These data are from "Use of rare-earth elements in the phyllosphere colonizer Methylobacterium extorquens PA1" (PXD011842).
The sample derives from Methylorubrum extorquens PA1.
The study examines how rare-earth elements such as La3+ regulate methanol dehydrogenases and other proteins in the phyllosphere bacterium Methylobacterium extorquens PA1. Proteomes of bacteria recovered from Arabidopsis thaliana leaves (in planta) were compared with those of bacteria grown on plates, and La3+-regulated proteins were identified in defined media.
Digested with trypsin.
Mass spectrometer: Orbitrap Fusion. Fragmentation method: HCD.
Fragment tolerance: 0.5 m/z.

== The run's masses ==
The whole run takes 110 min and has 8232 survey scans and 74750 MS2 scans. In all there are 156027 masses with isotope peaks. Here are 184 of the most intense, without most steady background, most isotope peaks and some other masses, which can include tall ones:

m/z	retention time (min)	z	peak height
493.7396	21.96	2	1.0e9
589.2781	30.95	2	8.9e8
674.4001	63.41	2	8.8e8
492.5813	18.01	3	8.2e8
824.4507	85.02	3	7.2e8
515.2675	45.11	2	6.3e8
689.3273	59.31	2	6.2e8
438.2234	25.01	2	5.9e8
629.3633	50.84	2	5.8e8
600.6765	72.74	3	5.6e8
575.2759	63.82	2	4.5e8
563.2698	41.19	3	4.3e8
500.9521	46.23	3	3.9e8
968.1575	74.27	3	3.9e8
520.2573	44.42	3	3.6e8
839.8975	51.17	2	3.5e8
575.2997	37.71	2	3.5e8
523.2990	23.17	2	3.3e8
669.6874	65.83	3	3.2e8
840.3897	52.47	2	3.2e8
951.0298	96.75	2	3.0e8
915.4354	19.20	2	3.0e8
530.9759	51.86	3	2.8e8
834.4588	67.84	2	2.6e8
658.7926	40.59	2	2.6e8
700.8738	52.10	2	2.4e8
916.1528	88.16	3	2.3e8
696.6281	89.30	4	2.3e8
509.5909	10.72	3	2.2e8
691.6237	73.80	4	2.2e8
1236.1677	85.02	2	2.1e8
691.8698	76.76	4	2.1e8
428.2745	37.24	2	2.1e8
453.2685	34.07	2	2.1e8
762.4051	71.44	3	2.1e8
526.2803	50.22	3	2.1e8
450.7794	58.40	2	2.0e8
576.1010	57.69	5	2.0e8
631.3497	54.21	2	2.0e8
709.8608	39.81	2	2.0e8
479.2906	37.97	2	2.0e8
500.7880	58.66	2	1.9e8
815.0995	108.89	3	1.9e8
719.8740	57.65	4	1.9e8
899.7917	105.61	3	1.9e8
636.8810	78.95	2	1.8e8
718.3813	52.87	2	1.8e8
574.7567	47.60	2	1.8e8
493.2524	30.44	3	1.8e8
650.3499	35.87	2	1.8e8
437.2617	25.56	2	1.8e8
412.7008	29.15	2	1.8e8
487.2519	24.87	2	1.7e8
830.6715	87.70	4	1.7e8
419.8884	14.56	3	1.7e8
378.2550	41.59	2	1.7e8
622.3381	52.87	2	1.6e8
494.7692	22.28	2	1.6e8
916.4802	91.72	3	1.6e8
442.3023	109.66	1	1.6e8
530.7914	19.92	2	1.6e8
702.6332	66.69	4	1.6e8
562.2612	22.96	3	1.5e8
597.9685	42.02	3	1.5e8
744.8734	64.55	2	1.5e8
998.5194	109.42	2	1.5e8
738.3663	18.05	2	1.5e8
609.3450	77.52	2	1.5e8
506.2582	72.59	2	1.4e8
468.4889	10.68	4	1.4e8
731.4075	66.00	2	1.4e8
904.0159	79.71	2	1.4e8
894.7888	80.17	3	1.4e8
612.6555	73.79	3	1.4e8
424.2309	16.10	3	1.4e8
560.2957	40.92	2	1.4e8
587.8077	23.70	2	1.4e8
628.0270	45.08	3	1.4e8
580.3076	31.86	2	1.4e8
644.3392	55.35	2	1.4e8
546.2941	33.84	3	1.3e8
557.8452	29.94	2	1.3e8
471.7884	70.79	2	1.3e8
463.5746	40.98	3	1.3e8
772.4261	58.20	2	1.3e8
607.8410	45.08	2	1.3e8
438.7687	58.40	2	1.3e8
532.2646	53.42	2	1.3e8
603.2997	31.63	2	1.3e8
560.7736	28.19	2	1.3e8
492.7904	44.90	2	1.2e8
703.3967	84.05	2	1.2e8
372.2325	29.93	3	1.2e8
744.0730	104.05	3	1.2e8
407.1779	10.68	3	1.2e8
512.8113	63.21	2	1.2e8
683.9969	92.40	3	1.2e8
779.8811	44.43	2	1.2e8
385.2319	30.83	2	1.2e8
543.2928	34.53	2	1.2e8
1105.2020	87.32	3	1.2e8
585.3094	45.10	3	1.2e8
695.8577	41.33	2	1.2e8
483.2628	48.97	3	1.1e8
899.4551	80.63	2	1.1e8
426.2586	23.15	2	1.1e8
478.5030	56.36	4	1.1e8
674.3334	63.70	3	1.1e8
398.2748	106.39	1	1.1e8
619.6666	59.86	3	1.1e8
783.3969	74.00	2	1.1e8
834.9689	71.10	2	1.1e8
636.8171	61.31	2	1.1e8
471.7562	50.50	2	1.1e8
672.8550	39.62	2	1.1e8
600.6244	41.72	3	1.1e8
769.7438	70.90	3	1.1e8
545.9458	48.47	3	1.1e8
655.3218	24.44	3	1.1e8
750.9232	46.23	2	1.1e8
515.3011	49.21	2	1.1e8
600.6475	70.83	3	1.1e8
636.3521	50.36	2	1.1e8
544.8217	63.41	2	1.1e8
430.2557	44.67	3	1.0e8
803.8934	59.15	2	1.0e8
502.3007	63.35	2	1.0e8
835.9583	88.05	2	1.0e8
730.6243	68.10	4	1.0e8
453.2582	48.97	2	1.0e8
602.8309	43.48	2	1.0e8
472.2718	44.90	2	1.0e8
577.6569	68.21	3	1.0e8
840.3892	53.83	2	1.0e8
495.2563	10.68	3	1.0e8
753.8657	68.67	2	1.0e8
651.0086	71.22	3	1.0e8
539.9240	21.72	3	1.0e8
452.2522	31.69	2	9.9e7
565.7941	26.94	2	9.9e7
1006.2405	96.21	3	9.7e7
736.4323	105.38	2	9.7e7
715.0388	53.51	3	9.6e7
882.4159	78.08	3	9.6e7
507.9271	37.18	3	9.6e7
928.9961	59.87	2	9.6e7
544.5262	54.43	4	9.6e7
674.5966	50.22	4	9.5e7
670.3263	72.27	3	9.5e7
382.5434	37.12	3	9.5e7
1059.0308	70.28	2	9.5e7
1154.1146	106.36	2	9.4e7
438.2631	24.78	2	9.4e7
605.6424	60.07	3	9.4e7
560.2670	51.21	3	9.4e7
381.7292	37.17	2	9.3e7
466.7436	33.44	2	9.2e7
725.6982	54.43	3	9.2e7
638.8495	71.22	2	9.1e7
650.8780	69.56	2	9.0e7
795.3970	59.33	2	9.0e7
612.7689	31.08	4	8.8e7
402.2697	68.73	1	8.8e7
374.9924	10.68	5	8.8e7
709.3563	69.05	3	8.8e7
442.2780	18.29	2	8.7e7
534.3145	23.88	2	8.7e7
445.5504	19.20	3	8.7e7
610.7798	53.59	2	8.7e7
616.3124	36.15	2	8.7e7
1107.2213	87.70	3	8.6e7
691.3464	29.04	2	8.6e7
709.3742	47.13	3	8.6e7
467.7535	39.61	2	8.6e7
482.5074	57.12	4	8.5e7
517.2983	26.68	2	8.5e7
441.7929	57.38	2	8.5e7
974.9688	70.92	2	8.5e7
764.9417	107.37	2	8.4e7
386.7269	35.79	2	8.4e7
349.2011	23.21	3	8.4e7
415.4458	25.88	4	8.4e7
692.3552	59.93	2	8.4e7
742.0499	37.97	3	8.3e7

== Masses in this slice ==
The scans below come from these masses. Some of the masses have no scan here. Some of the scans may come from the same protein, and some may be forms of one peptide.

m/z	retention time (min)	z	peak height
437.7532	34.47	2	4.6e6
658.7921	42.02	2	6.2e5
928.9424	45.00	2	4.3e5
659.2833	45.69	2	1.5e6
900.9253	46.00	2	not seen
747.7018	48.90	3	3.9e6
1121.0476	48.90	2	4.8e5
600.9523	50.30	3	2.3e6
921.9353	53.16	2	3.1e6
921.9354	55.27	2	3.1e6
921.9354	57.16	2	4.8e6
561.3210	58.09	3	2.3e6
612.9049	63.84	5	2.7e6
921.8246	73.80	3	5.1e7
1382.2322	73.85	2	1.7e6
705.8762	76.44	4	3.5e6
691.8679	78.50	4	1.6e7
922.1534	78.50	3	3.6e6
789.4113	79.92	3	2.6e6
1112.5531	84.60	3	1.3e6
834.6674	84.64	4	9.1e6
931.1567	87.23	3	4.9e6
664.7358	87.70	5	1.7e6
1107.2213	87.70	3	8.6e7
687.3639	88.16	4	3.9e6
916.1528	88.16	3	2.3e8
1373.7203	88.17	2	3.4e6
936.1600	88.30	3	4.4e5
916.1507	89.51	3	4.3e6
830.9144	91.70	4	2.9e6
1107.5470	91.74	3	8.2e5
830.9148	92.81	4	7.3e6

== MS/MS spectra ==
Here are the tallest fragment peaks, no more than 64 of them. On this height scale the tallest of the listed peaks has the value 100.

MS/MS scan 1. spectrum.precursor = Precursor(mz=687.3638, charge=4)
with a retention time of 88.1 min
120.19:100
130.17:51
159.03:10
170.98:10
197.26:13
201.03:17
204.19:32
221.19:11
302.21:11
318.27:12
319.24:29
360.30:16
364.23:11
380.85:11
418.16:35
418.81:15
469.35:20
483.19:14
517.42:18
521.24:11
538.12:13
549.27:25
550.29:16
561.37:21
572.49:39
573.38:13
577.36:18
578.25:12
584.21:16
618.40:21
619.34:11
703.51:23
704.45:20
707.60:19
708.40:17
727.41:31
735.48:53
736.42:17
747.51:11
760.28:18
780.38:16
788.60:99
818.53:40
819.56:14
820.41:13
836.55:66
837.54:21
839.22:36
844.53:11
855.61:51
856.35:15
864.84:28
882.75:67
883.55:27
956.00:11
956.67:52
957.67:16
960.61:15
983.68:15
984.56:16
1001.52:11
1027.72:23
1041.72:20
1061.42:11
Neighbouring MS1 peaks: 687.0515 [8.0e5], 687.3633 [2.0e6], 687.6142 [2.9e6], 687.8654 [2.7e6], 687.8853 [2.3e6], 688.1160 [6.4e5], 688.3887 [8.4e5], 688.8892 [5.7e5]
Leading candidate: [Gln->pyro-Glu]-QLRPAWTFSTGLLNGHEGAPLVVDGK
Est. probability: 0.99
Protein: Methanol dehydrogenase, alpha subunit (mxaF, A0A1P8QPB7, Methylorubrum extorquens)
Explained peaks: 120.19 (imm. F); 159.03 (imm. W); 197.26 (a_2); 204.19 (y_2); 302.21 (y_3-NH3); 319.24 (y_3); 364.23 (b_3-NH3 or y_7(2+)); 418.16 (y_4); 418.81 (b_7(2+)); 517.42 (y_5); 549.27 (b_5); 561.37 (y_11(2+)); 703.51 (y_14(2+)); 727.41 (y_7); 735.48 (b_6); 736.42 (b_6 M+1); 760.28 (y_15(2+)); 788.60 (y_16(2+)); 818.53 (b_7-H2O); 819.56 (b_7-H2O M+1); 836.55 (b_7); 837.54 (b_7 M+1); 839.22 (y_17(2+)); 855.61 (y_9); 882.75 (y_18(2+)); 956.00 (y_19(2+)); 983.68 (b_8); 984.56 (y_10)

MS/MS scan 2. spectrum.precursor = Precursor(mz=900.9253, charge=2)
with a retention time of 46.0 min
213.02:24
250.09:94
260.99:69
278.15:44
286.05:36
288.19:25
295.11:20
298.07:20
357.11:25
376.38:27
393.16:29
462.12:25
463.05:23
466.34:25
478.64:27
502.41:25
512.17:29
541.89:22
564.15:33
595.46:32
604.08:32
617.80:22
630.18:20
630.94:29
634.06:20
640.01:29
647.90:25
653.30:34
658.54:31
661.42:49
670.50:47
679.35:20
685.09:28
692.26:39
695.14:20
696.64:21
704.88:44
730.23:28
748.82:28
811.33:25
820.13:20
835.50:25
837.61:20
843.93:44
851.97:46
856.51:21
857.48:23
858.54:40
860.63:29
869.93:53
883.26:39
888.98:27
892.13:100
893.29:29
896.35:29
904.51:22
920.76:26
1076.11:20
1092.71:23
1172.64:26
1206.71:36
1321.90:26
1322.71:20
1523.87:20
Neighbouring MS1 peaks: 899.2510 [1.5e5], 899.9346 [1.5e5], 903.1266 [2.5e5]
Leading candidate: NYDSN[Deamidated]NFSDLKQINK
Est. probability: 0.95
Protein: Methanol dehydrogenase, alpha subunit (mxaF, A0A1P8QPB7, Methylorubrum extorquens)
Explained peaks: 250.09 (a_2); 260.99 (y_2 or b_2-NH3); 278.15 (b_2); 393.16 (b_3); 462.12 (b_4-H2O); 502.41 (y_4); 604.08 (y_10(2+)); 661.42 (y_11(2+)); 692.26 (b_6-NH3); 704.88 (y_12(2+)); 843.93 (y_14(2+)); 858.54 (y_7); 892.13 (prec-H2O(2+)); 1092.71 (y_9); 1206.71 (y_10); 1523.87 (y_13)

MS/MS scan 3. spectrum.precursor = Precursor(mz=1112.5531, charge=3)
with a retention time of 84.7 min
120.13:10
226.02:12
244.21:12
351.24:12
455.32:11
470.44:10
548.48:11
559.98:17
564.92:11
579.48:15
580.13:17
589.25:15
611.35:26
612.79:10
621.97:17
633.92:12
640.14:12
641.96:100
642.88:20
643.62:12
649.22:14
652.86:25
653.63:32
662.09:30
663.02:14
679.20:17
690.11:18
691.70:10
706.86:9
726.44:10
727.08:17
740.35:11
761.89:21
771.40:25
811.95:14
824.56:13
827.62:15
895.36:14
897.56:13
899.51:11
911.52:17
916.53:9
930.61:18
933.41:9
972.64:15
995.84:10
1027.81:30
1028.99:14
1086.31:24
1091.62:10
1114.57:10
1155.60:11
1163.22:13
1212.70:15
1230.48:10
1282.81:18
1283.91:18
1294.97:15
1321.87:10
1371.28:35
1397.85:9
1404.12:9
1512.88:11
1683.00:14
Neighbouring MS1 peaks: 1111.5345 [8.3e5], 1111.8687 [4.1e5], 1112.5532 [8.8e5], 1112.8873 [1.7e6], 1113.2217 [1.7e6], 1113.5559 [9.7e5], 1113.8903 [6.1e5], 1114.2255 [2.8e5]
Leading candidate: M[Oxidation]YIHTSFPNNTFALGLDDPGTILWQDKPK
Est. probability: 0.90
Protein: Methanol dehydrogenase, alpha subunit (mxaF, A0A1P8QPB7, Methylorubrum extorquens)
Explained peaks: 120.13 (imm. F); 244.21 (y_2); 564.92 (y_9(2+)); 611.35 (b_10(2+)); 641.96 (y_11(2+)); 662.09 (b_11(2+)); 827.62 (b_14(2+)); 897.56 (y_7-NH3); 1027.81 (y_8 or b_18(2+)); 1163.22 (y_21-H2O(2+)); 1282.81 (y_11); 1283.91 (y_11 M+1); 1397.85 (y_12); 1512.88 (y_13); 1683.00 (y_15)

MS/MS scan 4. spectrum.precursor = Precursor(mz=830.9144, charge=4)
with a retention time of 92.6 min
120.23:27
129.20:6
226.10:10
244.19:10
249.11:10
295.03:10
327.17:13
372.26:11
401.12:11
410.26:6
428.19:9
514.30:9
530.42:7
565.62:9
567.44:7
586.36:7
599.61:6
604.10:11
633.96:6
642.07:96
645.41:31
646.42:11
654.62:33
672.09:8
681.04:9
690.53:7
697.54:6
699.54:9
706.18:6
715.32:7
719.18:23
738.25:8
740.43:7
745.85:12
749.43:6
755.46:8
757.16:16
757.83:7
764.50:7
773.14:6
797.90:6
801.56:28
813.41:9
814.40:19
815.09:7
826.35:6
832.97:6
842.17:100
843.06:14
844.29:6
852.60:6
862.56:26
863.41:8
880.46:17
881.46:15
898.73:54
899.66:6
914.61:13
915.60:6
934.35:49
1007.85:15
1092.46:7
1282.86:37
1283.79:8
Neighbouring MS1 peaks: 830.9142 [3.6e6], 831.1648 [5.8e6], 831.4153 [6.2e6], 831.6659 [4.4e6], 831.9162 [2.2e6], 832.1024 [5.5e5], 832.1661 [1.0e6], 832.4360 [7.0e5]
Compared with scan 3, the neutral mass is about 15.01 Da lighter. Shared peaks include scan 3's y_2, y_11 and y_11(2+). Moved by the same mass, divided by the ion's charge: scan 3's b_10(2+) to 604.10, b_11(2+) to 654.62.
Leading candidate: MYIHTSFPN[Deamidated]NTFALGLDDPGTILWQDKPK
Est. probability: 0.75
Runners-up: MYIHTSFPNN[Deamidated]TFALGLDDPGTILWQDKPK, probability 0.20
Protein: Methanol dehydrogenase, alpha subunit (mxaF, A0A1P8QPB7, Methylorubrum extorquens)
Explained peaks under the best match: 120.23 (imm. F); 129.20 (y_1-H2O); 244.19 (y_2); 372.26 (y_3); 514.30 (y_8(2+)); 599.61 (y_16(3+)); 604.10 (b_10(2+)); 642.07 (y_11(2+)); 645.41 (b_11-H2O(2+)); 654.62 (b_11(2+)); 672.09 (y_18(3+)); 699.54 (y_12(2+)); 715.32 (b_6-H2O); 757.16 (y_13(2+)); 801.56 (y_6); 813.41 (y_14(2+)); 842.17 (y_15(2+)); 862.56 (b_7-H2O); 863.41 (b_7-H2O M+1); 880.46 (b_7); 898.73 (y_16(2+)); 914.61 (y_7); 915.60 (y_7 M+1); 934.35 (y_17(2+)); 1007.85 (y_18(2+)); 1092.46 (b_9); 1282.86 (y_11); 1283.79 (y_11 M+1)

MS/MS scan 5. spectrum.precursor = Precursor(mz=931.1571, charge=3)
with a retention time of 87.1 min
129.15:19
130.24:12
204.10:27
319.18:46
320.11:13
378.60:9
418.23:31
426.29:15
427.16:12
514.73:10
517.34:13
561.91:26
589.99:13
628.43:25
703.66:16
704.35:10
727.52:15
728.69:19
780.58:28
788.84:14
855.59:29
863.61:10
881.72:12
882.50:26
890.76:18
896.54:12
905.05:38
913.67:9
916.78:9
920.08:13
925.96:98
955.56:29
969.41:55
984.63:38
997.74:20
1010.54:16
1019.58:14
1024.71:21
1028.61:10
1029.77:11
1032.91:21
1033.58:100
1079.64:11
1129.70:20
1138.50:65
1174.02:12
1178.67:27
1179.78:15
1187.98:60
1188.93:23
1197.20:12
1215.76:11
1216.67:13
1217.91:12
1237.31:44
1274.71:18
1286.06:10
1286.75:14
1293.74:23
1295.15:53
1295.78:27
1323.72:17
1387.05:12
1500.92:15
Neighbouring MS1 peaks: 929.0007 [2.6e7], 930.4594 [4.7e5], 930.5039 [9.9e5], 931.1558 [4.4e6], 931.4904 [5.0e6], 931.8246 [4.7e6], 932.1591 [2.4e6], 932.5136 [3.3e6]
Against scan 1, this peptide measures about 45.02 Da heavier. Recurring here: scan 1's y_3, y_4, y_5, y_7, y_9, y_10, y_14(2+) and y_16(2+). Shifted by that mass: that scan's b_8 to 1028.61.
Leading candidate: [Formyl]-QLRPAWTFSTGLLNGHEGAPLVVDGK
Est. probability: 0.80
Protein: Methanol dehydrogenase, alpha subunit (mxaF, A0A1P8QPB7, Methylorubrum extorquens), if the peptide is right
Explained peaks: 129.15 (a_1 or y_1-H2O); 204.10 (y_2); 319.18 (y_3); 418.23 (y_4); 426.29 (b_3); 514.73 (b_8(2+)); 517.34 (y_5); 589.99 (y_12(2+)); 703.66 (y_14(2+)); 727.52 (y_7); 780.58 (b_6 or y_8-H2O); 788.84 (y_16(2+)); 855.59 (y_9); 863.61 (b_24(3+) or b_7-H2O); 882.50 (y_18(2+) or b_25(3+)); 969.41 (b_17(2+)); 984.63 (y_10); 997.74 (b_18(2+) or y_20-H2O(2+)); 1010.54 (b_8-H2O); 1028.61 (b_8); 1032.91 (b_19(2+)); 1138.50 (b_21(2+)); 1178.67 (y_12); 1179.78 (y_12 M+1); 1187.98 (b_22(2+)); 1216.67 (b_10); 1237.31 (b_23(2+)); 1295.15 (b_24(2+))

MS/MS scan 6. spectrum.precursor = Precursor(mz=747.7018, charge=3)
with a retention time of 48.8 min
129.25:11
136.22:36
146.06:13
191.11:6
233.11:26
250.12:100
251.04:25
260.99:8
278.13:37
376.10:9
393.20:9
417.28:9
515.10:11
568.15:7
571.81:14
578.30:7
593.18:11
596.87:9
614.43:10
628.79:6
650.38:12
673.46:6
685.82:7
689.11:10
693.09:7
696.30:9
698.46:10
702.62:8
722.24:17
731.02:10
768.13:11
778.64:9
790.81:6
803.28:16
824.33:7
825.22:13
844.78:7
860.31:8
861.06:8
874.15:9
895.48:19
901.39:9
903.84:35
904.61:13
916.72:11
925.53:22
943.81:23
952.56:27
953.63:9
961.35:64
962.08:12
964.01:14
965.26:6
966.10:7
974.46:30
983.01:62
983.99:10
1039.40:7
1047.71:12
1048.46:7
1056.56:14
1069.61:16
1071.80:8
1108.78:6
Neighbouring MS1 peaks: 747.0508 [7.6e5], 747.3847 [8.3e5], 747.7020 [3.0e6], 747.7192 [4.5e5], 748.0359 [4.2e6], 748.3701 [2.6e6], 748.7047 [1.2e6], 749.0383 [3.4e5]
Against scan 2, this peptide measures about 440.25 Da heavier. Shared peaks include scan 2's b_2 and b_3. Moved by the same mass, divided by the ion's charge: scan 2's y_10(2+) to 824.33 (y_14(2+) here).
Leading candidate: NYDSNNFSDLKQINK[Carbamyl]GNVK
Est. probability: 0.85
Protein: Methanol dehydrogenase, alpha subunit (mxaF, A0A1P8QPB7, Methylorubrum extorquens)
Explained peaks: 136.22 (imm. Y); 250.12 (a_2); 260.99 (b_2-NH3); 278.13 (b_2); 376.10 (b_3-NH3); 393.20 (b_3); 417.28 (y_4); 593.18 (y_10(2+)); 702.62 (y_6); 824.33 (y_14(2+)); 903.84 (b_15-H2O(2+)); 1071.80 (y_9)

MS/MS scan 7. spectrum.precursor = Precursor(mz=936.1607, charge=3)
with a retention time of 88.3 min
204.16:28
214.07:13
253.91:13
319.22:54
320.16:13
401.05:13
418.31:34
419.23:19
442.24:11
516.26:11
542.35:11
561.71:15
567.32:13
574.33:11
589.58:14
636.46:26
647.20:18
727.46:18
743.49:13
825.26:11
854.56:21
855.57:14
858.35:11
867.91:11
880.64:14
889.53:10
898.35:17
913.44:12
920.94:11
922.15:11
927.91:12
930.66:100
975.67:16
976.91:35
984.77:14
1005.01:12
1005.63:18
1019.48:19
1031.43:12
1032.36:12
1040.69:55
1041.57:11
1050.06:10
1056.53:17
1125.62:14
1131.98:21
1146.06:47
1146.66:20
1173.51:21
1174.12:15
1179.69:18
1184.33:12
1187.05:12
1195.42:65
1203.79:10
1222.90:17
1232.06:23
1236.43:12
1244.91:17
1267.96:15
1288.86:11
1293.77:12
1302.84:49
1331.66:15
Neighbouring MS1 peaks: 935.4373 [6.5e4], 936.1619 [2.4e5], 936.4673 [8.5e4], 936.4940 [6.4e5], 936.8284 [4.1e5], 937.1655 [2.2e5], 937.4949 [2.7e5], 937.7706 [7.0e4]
Leading candidate: [Carbamyl]-QLRPAWTFSTGLLNGHEGAPLVVDGK
Est. probability: 0.25
Protein: Methanol dehydrogenase, alpha subunit (mxaF, A0A1P8QPB7, Methylorubrum extorquens), if the peptide is right
Explained peaks: 204.16 (y_2); 319.22 (y_3); 418.31 (y_4); 647.20 (y_13(2+)); 727.46 (y_7); 855.57 (y_9); 976.91 (b_17(2+)); 1005.01 (b_18(2+)); 1040.69 (b_19(2+)); 1146.06 (b_21(2+)); 1195.42 (b_22(2+)); 1244.91 (b_23(2+))

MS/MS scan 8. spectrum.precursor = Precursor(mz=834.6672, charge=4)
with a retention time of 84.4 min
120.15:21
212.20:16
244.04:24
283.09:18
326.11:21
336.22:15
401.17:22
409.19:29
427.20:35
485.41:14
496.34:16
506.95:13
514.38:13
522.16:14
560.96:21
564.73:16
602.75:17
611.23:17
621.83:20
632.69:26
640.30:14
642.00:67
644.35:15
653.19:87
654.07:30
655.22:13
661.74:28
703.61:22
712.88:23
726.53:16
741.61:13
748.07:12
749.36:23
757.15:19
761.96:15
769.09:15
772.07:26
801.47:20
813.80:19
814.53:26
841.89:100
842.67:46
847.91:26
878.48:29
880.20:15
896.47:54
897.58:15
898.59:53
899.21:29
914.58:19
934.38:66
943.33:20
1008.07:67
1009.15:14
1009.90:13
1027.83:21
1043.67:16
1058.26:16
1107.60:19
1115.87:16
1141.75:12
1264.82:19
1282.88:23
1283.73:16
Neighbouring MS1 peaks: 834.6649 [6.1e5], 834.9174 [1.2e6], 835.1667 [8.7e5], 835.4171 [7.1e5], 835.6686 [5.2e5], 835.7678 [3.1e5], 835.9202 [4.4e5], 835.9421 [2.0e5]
Same neutral mass as scan 3, at another charge and at about the same time. The peaks in common include that scan's b_10(2+), b_11(2+), y_11 and y_11(2+).
Leading candidate: M[Oxidation]YIHTSFPNNTFALGLDDPGTILWQDKPK
Est. probability: 0.99
Protein: Methanol dehydrogenase, alpha subunit (mxaF, A0A1P8QPB7, Methylorubrum extorquens)
Explained peaks: 120.15 (imm. F); 244.04 (y_2 or y_4(2+)); 283.09 (a_2); 514.38 (y_8(2+)); 611.23 (b_10(2+)); 642.00 (y_11(2+)); 644.35 (b_5-H2O); 661.74 (b_11(2+)); 749.36 (b_6); 757.15 (y_13(2+)); 801.47 (y_6); 813.80 (y_14(2+)); 841.89 (y_15(2+)); 878.48 (b_7-H2O); 896.47 (b_7); 897.58 (b_7 M+1); 898.59 (y_16(2+)); 914.58 (y_7); 934.38 (y_17(2+)); 1027.83 (b_18(2+) or y_8); 1058.26 (y_19(2+)); 1107.60 (b_9); 1264.82 (y_11-H2O); 1282.88 (y_11); 1283.73 (y_11 M+1)

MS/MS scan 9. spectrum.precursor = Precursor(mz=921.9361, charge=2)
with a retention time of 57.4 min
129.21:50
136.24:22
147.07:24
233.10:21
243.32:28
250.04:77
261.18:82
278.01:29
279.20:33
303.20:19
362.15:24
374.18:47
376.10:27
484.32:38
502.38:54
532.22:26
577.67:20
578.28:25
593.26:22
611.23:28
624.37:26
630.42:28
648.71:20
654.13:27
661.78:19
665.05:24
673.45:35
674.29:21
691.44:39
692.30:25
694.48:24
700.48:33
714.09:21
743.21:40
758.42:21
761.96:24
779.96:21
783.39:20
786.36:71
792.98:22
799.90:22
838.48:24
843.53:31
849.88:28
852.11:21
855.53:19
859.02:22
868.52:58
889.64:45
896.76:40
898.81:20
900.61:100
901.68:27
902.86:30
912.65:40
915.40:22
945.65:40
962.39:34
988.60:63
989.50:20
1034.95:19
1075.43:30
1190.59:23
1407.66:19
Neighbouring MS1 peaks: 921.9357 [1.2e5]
Leading candidate: NYDSNNFSDLK[Carbamyl]QINK
Est. probability: 0.80
Runners-up: [Carbamyl]-NYDSNNFSDLKQINK, probability 0.05
Protein: Methanol dehydrogenase, alpha subunit (mxaF, A0A1P8QPB7, Methylorubrum extorquens)
Explained peaks under the best match: 129.21 (y_1-H2O); 136.24 (imm. Y); 147.07 (y_1); 250.04 (a_2); 261.18 (y_2); 278.01 (b_2); 374.18 (y_3); 376.10 (b_3-NH3); 484.32 (y_4-H2O); 502.38 (y_4); 673.45 (y_5); 786.36 (y_6); 855.53 (b_7); 912.65 (prec-H2O(2+)); 988.60 (y_8); 989.50 (y_8 M+1)

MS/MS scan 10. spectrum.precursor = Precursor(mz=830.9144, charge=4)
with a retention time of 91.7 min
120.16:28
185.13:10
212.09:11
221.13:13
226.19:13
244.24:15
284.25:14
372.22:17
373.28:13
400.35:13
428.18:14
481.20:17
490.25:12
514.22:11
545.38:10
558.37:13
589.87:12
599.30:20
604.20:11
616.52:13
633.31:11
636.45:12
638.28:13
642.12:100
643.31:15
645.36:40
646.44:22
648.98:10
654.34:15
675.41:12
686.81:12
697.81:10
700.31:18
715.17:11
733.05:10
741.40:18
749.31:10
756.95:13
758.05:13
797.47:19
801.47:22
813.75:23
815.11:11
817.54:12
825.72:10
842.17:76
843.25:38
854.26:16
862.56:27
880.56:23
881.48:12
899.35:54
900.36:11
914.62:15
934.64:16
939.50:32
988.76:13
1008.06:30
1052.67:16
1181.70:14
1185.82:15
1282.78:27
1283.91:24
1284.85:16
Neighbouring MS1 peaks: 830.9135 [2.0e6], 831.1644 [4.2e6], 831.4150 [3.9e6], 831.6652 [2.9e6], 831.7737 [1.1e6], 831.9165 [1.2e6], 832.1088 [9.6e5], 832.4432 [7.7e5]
Leading candidate: MYIHTSFPNN[Deamidated]TFALGLDDPGTILWQDKPK
Est. probability: 0.35
Runners-up: MYIHTSFPN[Deamidated]NTFALGLDDPGTILWQDKPK, probability 0.35
Protein: Methanol dehydrogenase, alpha subunit (mxaF, A0A1P8QPB7, Methylorubrum extorquens), if the peptide is right
Explained peaks under the best match: 120.16 (imm. F); 226.19 (y_2-H2O); 244.24 (y_2); 372.22 (y_3); 545.38 (b_4); 642.12 (y_11(2+)); 654.34 (b_11(2+)); 756.95 (y_13(2+)); 801.47 (y_6); 813.75 (y_14(2+)); 842.17 (y_15(2+)); 880.56 (b_7); 881.48 (b_7 M+1); 914.62 (y_7); 1185.82 (y_10); 1282.78 (y_11); 1283.91 (y_11 M+1)

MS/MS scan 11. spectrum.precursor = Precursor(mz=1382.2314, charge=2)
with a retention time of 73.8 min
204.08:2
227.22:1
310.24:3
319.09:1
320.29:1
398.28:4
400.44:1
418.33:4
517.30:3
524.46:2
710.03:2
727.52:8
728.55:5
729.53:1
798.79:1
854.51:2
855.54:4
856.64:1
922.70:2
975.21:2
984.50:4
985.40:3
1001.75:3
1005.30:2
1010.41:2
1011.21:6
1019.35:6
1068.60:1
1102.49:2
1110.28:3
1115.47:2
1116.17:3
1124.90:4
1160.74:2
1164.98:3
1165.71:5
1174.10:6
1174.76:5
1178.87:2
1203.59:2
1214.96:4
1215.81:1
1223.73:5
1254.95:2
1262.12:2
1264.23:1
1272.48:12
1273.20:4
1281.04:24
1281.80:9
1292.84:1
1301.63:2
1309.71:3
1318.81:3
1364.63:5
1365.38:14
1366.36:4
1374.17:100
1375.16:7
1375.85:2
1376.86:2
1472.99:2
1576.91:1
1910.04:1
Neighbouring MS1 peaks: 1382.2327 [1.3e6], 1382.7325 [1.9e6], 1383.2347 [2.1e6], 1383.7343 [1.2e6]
Compared with scan 1, this peptide measures about 17.02 Da heavier. Recurring here: that scan's y_2, y_4, y_5, y_7, y_9 and y_10.
Leading candidate: QLRPAWTFSTGLLNGHEGAPLVVDGK
Est. probability: 0.90
Protein: Methanol dehydrogenase, alpha subunit (mxaF, A0A1P8QPB7, Methylorubrum extorquens)
Explained peaks: 204.08 (y_2); 398.28 (b_3); 418.33 (y_4); 517.30 (y_5); 727.52 (y_7); 728.55 (y_7 M+1); 855.54 (y_9); 856.64 (y_9 M+1); 984.50 (y_10); 985.40 (y_10 M+1); 1174.76 (y_23-H2O(2+)); 1272.48 (b_24-NH3(2+)); 1281.04 (b_24(2+)); 1374.17 (prec-NH3(2+))

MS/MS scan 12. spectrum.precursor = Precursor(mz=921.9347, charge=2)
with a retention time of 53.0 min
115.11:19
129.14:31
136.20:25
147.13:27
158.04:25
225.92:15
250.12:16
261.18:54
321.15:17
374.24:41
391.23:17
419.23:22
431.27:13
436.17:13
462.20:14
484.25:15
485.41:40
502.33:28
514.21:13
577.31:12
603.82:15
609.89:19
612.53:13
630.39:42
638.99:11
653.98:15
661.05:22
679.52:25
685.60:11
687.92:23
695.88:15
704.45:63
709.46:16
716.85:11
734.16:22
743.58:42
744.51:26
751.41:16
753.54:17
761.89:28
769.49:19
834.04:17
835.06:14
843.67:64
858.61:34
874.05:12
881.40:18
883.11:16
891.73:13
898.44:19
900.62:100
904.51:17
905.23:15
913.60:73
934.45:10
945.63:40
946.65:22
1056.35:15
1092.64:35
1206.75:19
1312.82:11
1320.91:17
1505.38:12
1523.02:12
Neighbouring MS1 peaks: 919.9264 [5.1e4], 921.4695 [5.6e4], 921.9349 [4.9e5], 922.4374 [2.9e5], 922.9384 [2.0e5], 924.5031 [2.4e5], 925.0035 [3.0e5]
Compared with scan 2, the neutral mass is about 42.02 Da heavier. Recurring here: scan 2's y_4, y_7, y_9, y_10, y_10(2+), y_11(2+), y_12(2+) and y_14(2+).
Leading candidate: [Carbamyl]-NYDSNNFSDLKQINK
Est. probability: 0.75
Protein: Methanol dehydrogenase, alpha subunit (mxaF, A0A1P8QPB7, Methylorubrum extorquens), if the peptide is right
Explained peaks: 129.14 (y_1-H2O); 136.20 (imm. Y); 147.13 (y_1); 158.04 (b_1); 261.18 (y_2); 321.15 (b_2); 374.24 (y_3); 419.23 (b_3-NH3); 436.17 (b_3); 484.25 (y_4-H2O); 502.33 (y_4); 603.82 (y_10(2+)); 630.39 (y_5); 661.05 (y_11(2+)); 704.45 (y_12(2+)); 743.58 (y_6); 744.51 (y_6 M+1); 751.41 (b_6); 761.89 (y_13(2+)); 843.67 (y_14(2+)); 858.61 (y_7); 881.40 (b_7-NH3); 898.44 (b_7); 945.63 (y_8); 946.65 (y_8 M+1); 1092.64 (y_9); 1206.75 (y_10)

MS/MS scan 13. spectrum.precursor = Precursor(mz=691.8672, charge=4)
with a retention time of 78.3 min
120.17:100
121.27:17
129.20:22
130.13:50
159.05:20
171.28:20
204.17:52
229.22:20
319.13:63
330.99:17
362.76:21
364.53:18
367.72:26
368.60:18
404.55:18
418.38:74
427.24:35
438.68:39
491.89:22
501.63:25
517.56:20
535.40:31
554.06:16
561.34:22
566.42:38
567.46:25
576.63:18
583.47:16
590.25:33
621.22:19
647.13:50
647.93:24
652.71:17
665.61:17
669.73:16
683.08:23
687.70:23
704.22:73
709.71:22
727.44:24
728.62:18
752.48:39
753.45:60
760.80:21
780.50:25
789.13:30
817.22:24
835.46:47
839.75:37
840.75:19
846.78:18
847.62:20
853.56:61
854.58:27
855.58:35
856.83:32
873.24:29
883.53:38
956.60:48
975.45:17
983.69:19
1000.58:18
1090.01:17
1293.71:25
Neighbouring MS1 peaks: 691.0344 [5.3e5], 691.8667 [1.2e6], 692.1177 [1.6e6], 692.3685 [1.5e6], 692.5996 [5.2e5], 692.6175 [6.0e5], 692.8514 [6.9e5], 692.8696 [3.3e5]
Relative to scan 11, this peptide measures about 0.99 Da heavier. Shared peaks include scan 11's y_2, y_4 and y_9.
Leading candidate: QLRPAWTFSTGLLN[Deamidated]GHEGAPLVVDGK
Est. probability: 0.85
Protein: Methanol dehydrogenase, alpha subunit (mxaF, A0A1P8QPB7, Methylorubrum extorquens)
Explained peaks: 120.17 (imm. F); 129.20 (y_1-H2O); 130.13 (y_1-NH3); 159.05 (imm. W); 204.17 (y_2); 319.13 (y_3); 364.53 (y_7(2+)); 418.38 (y_4); 427.24 (b_7(2+)); 561.34 (y_11(2+)); 566.42 (b_5); 647.13 (y_13(2+)); 687.70 (prec-H2O(4+)); 704.22 (y_14(2+)); 727.44 (y_7 or b_13-H2O(2+)); 752.48 (b_6); 760.80 (y_15(2+)); 789.13 (y_16(2+)); 839.75 (y_17(2+)); 853.56 (b_7); 854.58 (b_7 M+1); 855.58 (y_9); 956.60 (y_19(2+)); 1000.58 (b_8); 1293.71 (y_13)

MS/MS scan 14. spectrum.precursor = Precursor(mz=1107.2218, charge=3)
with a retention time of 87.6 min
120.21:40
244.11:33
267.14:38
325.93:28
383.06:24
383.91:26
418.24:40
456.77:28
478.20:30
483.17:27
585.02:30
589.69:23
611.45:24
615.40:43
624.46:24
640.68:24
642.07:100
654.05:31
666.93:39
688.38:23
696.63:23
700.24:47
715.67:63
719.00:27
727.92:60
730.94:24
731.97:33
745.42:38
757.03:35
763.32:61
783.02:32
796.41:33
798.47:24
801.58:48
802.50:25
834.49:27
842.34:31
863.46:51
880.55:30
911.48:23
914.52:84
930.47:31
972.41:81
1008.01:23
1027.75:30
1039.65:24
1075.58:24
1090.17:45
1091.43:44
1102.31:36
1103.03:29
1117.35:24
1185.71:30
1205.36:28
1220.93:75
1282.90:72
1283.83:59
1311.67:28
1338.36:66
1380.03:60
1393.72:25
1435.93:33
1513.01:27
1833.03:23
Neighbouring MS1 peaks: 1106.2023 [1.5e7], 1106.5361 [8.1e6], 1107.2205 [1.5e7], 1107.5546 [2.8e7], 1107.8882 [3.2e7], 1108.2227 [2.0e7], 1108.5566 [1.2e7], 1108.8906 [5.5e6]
Relative to scan 3, the neutral mass is about 15.99 Da lighter. Shared peaks include that scan's y_2, y_11 and y_11(2+). Shifted by that mass, divided by the ion's charge: scan 3's b_11(2+) to 654.05.
Leading candidate: MYIHTSFPNNTFALGLDDPGTILWQDKPK
Est. probability: 0.99
Protein: Methanol dehydrogenase, alpha subunit (mxaF, A0A1P8QPB7, Methylorubrum extorquens)
Explained peaks: 120.21 (imm. F); 244.11 (y_2); 267.14 (a_2); 615.40 (y_5); 642.07 (y_11(2+)); 654.05 (b_11(2+)); 757.03 (y_13(2+)); 763.32 (b_13(2+)); 801.58 (y_6); 802.50 (y_6 M+1); 842.34 (y_15(2+)); 863.46 (y_23(3+)); 880.55 (b_7); 914.52 (y_7); 1008.01 (y_18(2+)); 1027.75 (y_8); 1091.43 (b_9); 1185.71 (y_10); 1205.36 (b_10); 1220.93 (y_22(2+)); 1282.90 (y_11); 1283.83 (y_11 M+1); 1513.01 (y_13 or y_27(2+))

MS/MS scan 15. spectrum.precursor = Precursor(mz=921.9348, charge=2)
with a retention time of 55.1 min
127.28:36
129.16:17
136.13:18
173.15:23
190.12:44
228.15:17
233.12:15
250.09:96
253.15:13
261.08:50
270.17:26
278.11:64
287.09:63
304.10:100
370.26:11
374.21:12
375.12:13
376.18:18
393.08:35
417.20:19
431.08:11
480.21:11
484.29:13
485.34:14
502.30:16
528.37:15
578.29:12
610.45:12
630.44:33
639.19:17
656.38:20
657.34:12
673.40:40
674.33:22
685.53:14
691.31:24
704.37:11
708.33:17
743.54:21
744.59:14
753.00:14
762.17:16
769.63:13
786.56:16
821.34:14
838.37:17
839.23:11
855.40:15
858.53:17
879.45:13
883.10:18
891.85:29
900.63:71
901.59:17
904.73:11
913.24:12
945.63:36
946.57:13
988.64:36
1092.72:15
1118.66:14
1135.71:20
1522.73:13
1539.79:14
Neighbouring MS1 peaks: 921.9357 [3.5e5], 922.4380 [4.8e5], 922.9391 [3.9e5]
Leading candidate: no reliable match

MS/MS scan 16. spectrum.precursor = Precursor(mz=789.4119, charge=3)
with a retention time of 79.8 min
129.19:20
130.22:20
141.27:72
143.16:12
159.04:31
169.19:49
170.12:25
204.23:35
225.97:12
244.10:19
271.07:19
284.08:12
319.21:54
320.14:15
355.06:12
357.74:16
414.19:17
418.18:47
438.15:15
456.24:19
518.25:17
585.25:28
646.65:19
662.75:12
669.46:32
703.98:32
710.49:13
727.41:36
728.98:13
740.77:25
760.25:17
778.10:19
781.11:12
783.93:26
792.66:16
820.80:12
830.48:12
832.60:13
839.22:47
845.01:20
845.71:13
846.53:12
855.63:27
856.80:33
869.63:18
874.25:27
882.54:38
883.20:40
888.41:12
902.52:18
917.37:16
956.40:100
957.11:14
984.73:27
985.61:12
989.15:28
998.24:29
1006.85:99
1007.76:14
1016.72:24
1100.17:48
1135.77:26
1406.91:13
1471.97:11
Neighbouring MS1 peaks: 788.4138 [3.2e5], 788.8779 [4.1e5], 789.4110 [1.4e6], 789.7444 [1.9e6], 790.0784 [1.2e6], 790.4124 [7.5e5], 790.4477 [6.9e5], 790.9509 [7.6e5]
Relative to scan 11, this peptide measures about 397.23 Da lighter. The peaks in common include scan 11's y_2, y_4, y_7, y_9 and y_10.
Leading candidate: PAWTFSTGLLNGHEGAPLVVDGK
Est. probability: 0.99
Protein: Methanol dehydrogenase, alpha subunit (mxaF, A0A1P8QPB7, Methylorubrum extorquens)
Explained peaks: 129.19 (y_1-H2O); 141.27 (a_2); 159.04 (imm. W); 169.19 (b_2); 204.23 (y_2); 319.21 (y_3); 418.18 (y_4); 456.24 (b_4); 710.49 (y_7-NH3); 727.41 (y_7); 760.25 (y_15(2+)); 820.80 (b_16(2+)); 839.22 (y_17(2+)); 855.63 (y_9); 882.54 (y_18(2+)); 956.40 (y_19(2+)); 984.73 (y_10); 985.61 (y_10 M+1); 1006.85 (y_20(2+))

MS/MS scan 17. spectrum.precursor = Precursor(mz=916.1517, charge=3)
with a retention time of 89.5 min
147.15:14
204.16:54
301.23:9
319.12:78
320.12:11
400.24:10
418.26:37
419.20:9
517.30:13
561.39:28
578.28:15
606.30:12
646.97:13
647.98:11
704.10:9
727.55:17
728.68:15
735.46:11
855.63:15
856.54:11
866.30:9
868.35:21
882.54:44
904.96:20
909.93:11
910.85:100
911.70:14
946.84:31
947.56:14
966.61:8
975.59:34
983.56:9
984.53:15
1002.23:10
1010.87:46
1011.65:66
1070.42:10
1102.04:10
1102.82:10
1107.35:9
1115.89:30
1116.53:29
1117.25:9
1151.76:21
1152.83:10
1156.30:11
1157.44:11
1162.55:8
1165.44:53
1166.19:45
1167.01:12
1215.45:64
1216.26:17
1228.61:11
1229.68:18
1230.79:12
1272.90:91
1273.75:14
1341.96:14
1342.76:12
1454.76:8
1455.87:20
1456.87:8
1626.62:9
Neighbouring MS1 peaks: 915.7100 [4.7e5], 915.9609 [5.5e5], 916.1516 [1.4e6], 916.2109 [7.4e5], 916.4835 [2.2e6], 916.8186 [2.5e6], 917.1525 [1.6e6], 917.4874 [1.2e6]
Same neutral mass as scan 1, in a different charge state. Recurring here: that scan's y_3, y_4, y_5, y_7, y_9, y_10, y_11(2+) and y_18(2+).
Leading candidate: [Gln->pyro-Glu]-QLRPAWTFSTGLLNGHEGAPLVVDGK
Est. probability: 0.99
Protein: Methanol dehydrogenase, alpha subunit (mxaF, A0A1P8QPB7, Methylorubrum extorquens)
Explained peaks: 147.15 (y_1); 204.16 (y_2); 301.23 (y_3-H2O); 319.12 (y_3); 418.26 (y_4); 419.20 (y_4 M+1); 517.30 (y_5); 561.39 (y_11(2+)); 646.97 (y_13(2+)); 727.55 (y_7); 735.46 (b_6); 855.63 (y_9); 882.54 (y_18(2+)); 946.84 (b_17(2+)); 983.56 (b_8); 984.53 (y_10); 1010.87 (b_19(2+)); 1070.42 (b_9); 1115.89 (b_21(2+)); 1156.30 (b_22-H2O(2+)); 1165.44 (b_22(2+)); 1228.61 (b_11); 1454.76 (b_13)

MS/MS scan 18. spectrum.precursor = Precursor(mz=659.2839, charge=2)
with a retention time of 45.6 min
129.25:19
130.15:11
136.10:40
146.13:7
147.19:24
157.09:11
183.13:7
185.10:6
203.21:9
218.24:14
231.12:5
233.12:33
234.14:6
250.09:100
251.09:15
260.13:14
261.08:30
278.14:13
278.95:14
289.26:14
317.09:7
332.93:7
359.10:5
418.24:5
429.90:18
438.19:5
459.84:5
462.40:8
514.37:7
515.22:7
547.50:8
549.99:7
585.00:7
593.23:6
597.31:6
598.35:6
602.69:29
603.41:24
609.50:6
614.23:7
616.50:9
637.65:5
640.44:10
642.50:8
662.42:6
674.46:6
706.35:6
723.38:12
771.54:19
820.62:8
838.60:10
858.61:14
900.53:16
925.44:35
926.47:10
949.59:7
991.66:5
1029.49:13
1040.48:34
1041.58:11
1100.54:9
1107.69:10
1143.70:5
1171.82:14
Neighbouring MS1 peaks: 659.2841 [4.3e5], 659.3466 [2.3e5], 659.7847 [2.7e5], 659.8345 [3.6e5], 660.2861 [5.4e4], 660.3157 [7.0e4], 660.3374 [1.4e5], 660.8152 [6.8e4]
Against scan 2, this peptide measures about 483.28 Da lighter. Shared peaks include scan 2's b_2. Moved by the same mass: that scan's y_10 to 723.38 (y_6 here), y_13 to 1040.48 (y_9 here).
Leading candidate: NYDSN[Deamidated]NFSDLK
Est. probability: 0.95
Protein: Methanol dehydrogenase, alpha subunit (mxaF, A0A1P8QPB7, Methylorubrum extorquens)
Explained peaks: 136.10 (imm. Y); 147.19 (y_1); 250.09 (a_2); 260.13 (b_2-H2O or y_2); 261.08 (b_2-NH3); 278.14 (b_2); 462.40 (y_4); 593.23 (y_10-H2O(2+)); 706.35 (y_6-NH3); 723.38 (y_6); 838.60 (y_7); 925.44 (y_8); 926.47 (y_8 M+1); 1040.48 (y_9); 1041.58 (y_9 M+1)

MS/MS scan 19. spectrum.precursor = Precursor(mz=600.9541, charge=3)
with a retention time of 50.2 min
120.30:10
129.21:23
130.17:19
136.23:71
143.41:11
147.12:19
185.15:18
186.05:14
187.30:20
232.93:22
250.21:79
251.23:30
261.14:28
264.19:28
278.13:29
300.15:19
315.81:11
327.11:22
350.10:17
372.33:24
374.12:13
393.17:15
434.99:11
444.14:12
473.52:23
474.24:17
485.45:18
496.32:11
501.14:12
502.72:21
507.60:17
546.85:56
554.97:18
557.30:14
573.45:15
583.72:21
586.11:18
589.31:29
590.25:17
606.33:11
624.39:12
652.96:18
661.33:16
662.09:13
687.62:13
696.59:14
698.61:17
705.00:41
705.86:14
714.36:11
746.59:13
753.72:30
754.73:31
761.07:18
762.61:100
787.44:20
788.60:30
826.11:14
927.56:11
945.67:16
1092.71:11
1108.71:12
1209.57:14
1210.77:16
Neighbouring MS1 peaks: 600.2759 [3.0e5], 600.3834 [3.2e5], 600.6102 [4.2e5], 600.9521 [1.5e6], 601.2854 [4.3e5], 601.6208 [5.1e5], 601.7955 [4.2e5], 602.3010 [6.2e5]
The same neutral mass as scan 2, at another charge, but 4 min later. A modification may sit on another residue here, which would move the fragments between the two sites. The peaks in common include that scan's b_2, b_3, y_9, y_11(2+) and y_12(2+).
Leading candidate: NYDSNN[Deamidated]FSDLKQINK
Est. probability: 0.55
Runners-up: NYDSN[Deamidated]NFSDLKQINK, probability 0.40
Protein: Methanol dehydrogenase, alpha subunit (mxaF, A0A1P8QPB7, Methylorubrum extorquens)
Explained peaks under the best match: 129.21 (y_1-H2O); 136.23 (imm. Y); 147.12 (y_1); 250.21 (a_2); 261.14 (y_2); 278.13 (b_2); 372.33 (y_6(2+)); 374.12 (y_3); 393.17 (b_3); 473.52 (y_8(2+)); 546.85 (y_9(2+)); 586.11 (b_10(2+)); 661.33 (y_11(2+)); 705.00 (y_12(2+)); 714.36 (b_12(2+)); 762.61 (y_13(2+)); 945.67 (y_8); 1092.71 (y_9)

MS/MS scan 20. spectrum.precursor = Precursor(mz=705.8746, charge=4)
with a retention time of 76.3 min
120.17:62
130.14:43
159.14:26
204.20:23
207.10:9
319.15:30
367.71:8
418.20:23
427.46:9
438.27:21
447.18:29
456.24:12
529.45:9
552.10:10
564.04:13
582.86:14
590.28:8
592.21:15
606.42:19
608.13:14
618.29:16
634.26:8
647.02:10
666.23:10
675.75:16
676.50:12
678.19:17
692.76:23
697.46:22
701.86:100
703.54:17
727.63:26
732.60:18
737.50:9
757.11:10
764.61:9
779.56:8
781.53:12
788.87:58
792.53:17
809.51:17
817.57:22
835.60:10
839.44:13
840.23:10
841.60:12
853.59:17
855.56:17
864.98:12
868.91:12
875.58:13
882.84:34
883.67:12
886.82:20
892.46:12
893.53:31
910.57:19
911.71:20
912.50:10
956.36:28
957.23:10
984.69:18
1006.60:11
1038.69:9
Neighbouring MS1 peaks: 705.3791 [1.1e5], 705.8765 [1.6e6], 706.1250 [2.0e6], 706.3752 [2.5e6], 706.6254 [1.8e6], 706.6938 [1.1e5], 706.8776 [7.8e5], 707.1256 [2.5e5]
Compared with scan 11, this peptide measures about 57.02 Da heavier. Shared peaks include that scan's y_2, y_4, y_7, y_9 and y_10.
Leading candidate: [Carbamidomethyl]-QLRPAWTFSTGLLNGHEGAPLVVDGK
Est. probability: 0.50
Protein: Methanol dehydrogenase, alpha subunit (mxaF, A0A1P8QPB7, Methylorubrum extorquens), if the peptide is right
Explained peaks: 120.17 (imm. F); 130.14 (y_1-NH3); 159.14 (imm. W); 204.20 (y_2); 319.15 (y_3); 418.20 (y_4); 438.27 (b_3-NH3); 529.45 (b_8(2+)); 606.42 (b_5-NH3); 647.02 (y_13(2+)); 701.86 (prec-H2O(4+)); 703.54 (y_14(2+)); 727.63 (y_7); 781.53 (y_8-NH3 or a_6); 788.87 (y_16(2+)); 792.53 (b_6-NH3); 809.51 (b_6); 841.60 (b_15-H2O(2+) or y_24(3+)); 855.56 (y_9); 882.84 (y_18(2+)); 892.46 (b_7-H2O or b_25(3+)); 893.53 (b_7-NH3); 910.57 (b_7); 956.36 (y_19(2+)); 984.69 (y_10); 1006.60 (y_20(2+))

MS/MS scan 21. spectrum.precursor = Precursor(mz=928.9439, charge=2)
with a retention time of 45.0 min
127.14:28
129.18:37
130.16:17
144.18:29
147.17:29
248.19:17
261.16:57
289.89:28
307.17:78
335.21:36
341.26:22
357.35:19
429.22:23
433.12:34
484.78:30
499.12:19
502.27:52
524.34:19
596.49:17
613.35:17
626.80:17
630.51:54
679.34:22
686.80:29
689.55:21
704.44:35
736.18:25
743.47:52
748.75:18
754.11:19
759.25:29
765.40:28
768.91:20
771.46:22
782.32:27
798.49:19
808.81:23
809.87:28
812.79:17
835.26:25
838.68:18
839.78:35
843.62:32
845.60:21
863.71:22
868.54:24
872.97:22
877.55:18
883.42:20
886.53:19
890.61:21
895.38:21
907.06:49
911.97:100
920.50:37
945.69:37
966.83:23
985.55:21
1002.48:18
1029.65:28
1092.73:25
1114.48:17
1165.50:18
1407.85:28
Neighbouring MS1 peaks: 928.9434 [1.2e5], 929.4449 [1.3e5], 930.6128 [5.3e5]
Relative to scan 2, the neutral mass is about 56.04 Da heavier. Shared peaks include scan 2's y_4, y_9, y_12(2+) and y_14(2+).
Leading candidate: [Carbamidomethyl]-NYDSNNFSDLKQINK
Est. probability: 0.80
Protein: Methanol dehydrogenase, alpha subunit (mxaF, A0A1P8QPB7, Methylorubrum extorquens), if the peptide is right
Explained peaks: 129.18 (y_1-H2O); 144.18 (a_1); 147.17 (y_1); 261.16 (y_2); 307.17 (a_2); 335.21 (b_2); 357.35 (y_3-NH3); 433.12 (b_3-NH3); 502.27 (y_4); 613.35 (y_5-NH3); 630.51 (y_5); 704.44 (y_12(2+)); 743.47 (y_6); 765.40 (b_6); 843.62 (y_14(2+)); 895.38 (b_7-NH3); 945.69 (y_8); 1092.73 (y_9); 1114.48 (b_9); 1407.85 (y_12)

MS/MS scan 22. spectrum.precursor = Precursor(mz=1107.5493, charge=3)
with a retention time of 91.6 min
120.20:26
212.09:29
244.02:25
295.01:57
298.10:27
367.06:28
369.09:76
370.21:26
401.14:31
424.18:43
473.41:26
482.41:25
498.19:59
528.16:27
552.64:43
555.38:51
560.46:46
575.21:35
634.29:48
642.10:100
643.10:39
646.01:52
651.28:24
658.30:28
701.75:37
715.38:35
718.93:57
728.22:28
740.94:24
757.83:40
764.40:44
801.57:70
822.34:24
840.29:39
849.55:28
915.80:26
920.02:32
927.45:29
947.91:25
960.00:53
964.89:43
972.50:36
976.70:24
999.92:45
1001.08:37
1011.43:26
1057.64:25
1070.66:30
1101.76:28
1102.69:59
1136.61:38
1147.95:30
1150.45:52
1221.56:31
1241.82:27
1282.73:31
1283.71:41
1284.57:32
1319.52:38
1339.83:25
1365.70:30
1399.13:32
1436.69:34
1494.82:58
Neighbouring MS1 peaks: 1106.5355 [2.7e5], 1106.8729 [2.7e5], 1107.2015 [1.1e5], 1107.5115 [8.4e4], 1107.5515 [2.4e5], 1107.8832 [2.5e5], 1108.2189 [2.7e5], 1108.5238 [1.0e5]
Leading candidate: MYIHTSFPNN[Deamidated]TFALGLDDPGTILWQDKPK
Est. probability: 0.40
Runners-up: MYIHTSFPN[Deamidated]NTFALGLDDPGTILWQDKPK, probability 0.25
Protein: Methanol dehydrogenase, alpha subunit (mxaF, A0A1P8QPB7, Methylorubrum extorquens), if the peptide is right
Explained peaks under the best match: 120.20 (imm. F); 244.02 (y_2); 295.01 (b_2); 367.06 (b_6(2+)); 401.14 (y_6(2+)); 728.22 (b_12(2+)); 801.57 (y_6); 1011.43 (b_18-NH3(2+) or b_18-H2O(2+)); 1101.76 (prec-H2O(3+)); 1147.95 (b_21(2+)); 1221.56 (y_22(2+)); 1282.73 (y_11)

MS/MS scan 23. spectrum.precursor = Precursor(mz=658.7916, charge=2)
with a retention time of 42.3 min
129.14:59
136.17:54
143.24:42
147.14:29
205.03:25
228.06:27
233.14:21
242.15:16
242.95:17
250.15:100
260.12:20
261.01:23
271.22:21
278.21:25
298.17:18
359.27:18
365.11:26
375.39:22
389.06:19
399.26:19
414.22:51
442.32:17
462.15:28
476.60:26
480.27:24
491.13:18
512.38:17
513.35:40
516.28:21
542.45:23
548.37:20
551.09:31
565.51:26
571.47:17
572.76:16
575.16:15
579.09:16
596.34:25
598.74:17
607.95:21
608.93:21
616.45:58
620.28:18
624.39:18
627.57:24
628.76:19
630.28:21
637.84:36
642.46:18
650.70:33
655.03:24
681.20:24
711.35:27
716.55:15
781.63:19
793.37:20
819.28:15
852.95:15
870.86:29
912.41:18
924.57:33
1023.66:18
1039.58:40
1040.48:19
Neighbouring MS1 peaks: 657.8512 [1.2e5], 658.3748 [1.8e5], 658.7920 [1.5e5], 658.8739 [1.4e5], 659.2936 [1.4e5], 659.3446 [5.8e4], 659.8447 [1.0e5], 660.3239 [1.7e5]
Leading candidate: NYDSNNFSDLK
Est. probability: 0.99
Protein: Methanol dehydrogenase, alpha subunit (mxaF, A0A1P8QPB7, Methylorubrum extorquens)
Explained peaks: 129.14 (y_1-H2O); 136.17 (imm. Y); 147.14 (y_1); 250.15 (a_2); 278.21 (b_2); 375.39 (y_3); 480.27 (b_4); 650.70 (prec-NH3(2+)); 924.57 (y_8); 1039.58 (y_9)

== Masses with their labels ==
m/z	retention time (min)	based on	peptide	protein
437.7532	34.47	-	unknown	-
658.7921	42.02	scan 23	NYDSNNFSDLK	mxaF
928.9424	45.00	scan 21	[Carbamidomethyl]-NYDSNNFSDLKQINK (uncertain)	mxaF, if the peptide is right
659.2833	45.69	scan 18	NYDSN[Deamidated]NFSDLK	mxaF
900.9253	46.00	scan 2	NYDSN[Deamidated]NFSDLKQINK	mxaF
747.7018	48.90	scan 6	NYDSNNFSDLKQINK[Carbamyl]GNVK	mxaF
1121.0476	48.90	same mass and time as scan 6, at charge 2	NYDSNNFSDLKQINK[Carbamyl]GNVK	mxaF
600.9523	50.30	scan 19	NYDSNN[Deamidated]FSDLKQINK (site uncertain)	mxaF
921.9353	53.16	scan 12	[Carbamyl]-NYDSNNFSDLKQINK (uncertain)	mxaF, if the peptide is right
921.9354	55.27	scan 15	unknown	-
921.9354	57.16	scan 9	NYDSNNFSDLK[Carbamyl]QINK (site uncertain)	mxaF
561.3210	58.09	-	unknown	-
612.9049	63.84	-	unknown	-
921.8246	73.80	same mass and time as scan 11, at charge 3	QLRPAWTFSTGLLNGHEGAPLVVDGK	mxaF
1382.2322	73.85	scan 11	QLRPAWTFSTGLLNGHEGAPLVVDGK	mxaF
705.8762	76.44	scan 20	[Carbamidomethyl]-QLRPAWTFSTGLLNGHEGAPLVVDGK (uncertain)	mxaF, if the peptide is right
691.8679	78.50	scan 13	QLRPAWTFSTGLLN[Deamidated]GHEGAPLVVDGK	mxaF
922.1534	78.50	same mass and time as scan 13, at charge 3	QLRPAWTFSTGLLN[Deamidated]GHEGAPLVVDGK	mxaF
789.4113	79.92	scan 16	PAWTFSTGLLNGHEGAPLVVDGK	mxaF
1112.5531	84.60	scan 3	M[Oxidation]YIHTSFPNNTFALGLDDPGTILWQDKPK	mxaF
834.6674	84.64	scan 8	M[Oxidation]YIHTSFPNNTFALGLDDPGTILWQDKPK	mxaF
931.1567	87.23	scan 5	[Formyl]-QLRPAWTFSTGLLNGHEGAPLVVDGK (uncertain)	mxaF, if the peptide is right
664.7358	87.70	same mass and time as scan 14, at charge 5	MYIHTSFPNNTFALGLDDPGTILWQDKPK	mxaF
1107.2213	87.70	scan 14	MYIHTSFPNNTFALGLDDPGTILWQDKPK	mxaF
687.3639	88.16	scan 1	[Gln->pyro-Glu]-QLRPAWTFSTGLLNGHEGAPLVVDGK	mxaF
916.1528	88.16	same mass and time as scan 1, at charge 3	[Gln->pyro-Glu]-QLRPAWTFSTGLLNGHEGAPLVVDGK	mxaF
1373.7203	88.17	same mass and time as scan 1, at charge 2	[Gln->pyro-Glu]-QLRPAWTFSTGLLNGHEGAPLVVDGK	mxaF
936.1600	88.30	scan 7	[Carbamyl]-QLRPAWTFSTGLLNGHEGAPLVVDGK (only a guess)	mxaF, if the peptide is right
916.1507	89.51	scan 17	[Gln->pyro-Glu]-QLRPAWTFSTGLLNGHEGAPLVVDGK	mxaF
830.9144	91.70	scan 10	MYIHTSFPNN[Deamidated]TFALGLDDPGTILWQDKPK (only a guess)	mxaF, if the peptide is right
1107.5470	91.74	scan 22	MYIHTSFPNN[Deamidated]TFALGLDDPGTILWQDKPK (only a guess)	mxaF, if the peptide is right
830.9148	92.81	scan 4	MYIHTSFPN[Deamidated]NTFALGLDDPGTILWQDKPK (site uncertain)	mxaF

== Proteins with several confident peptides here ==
- Scans 1, 2, 3, 4, 6, 8, 9, 11, 13, 14, 16, 17, 18, 19 and 23: 6 peptides of Methanol dehydrogenase, alpha subunit (mxaF, A0A1P8QPB7, Methylorubrum extorquens). These scans cover residues 47-120 of its 626 residues. Scans 5, 7, 10, 12, 20, 21 and 22 may belong here too.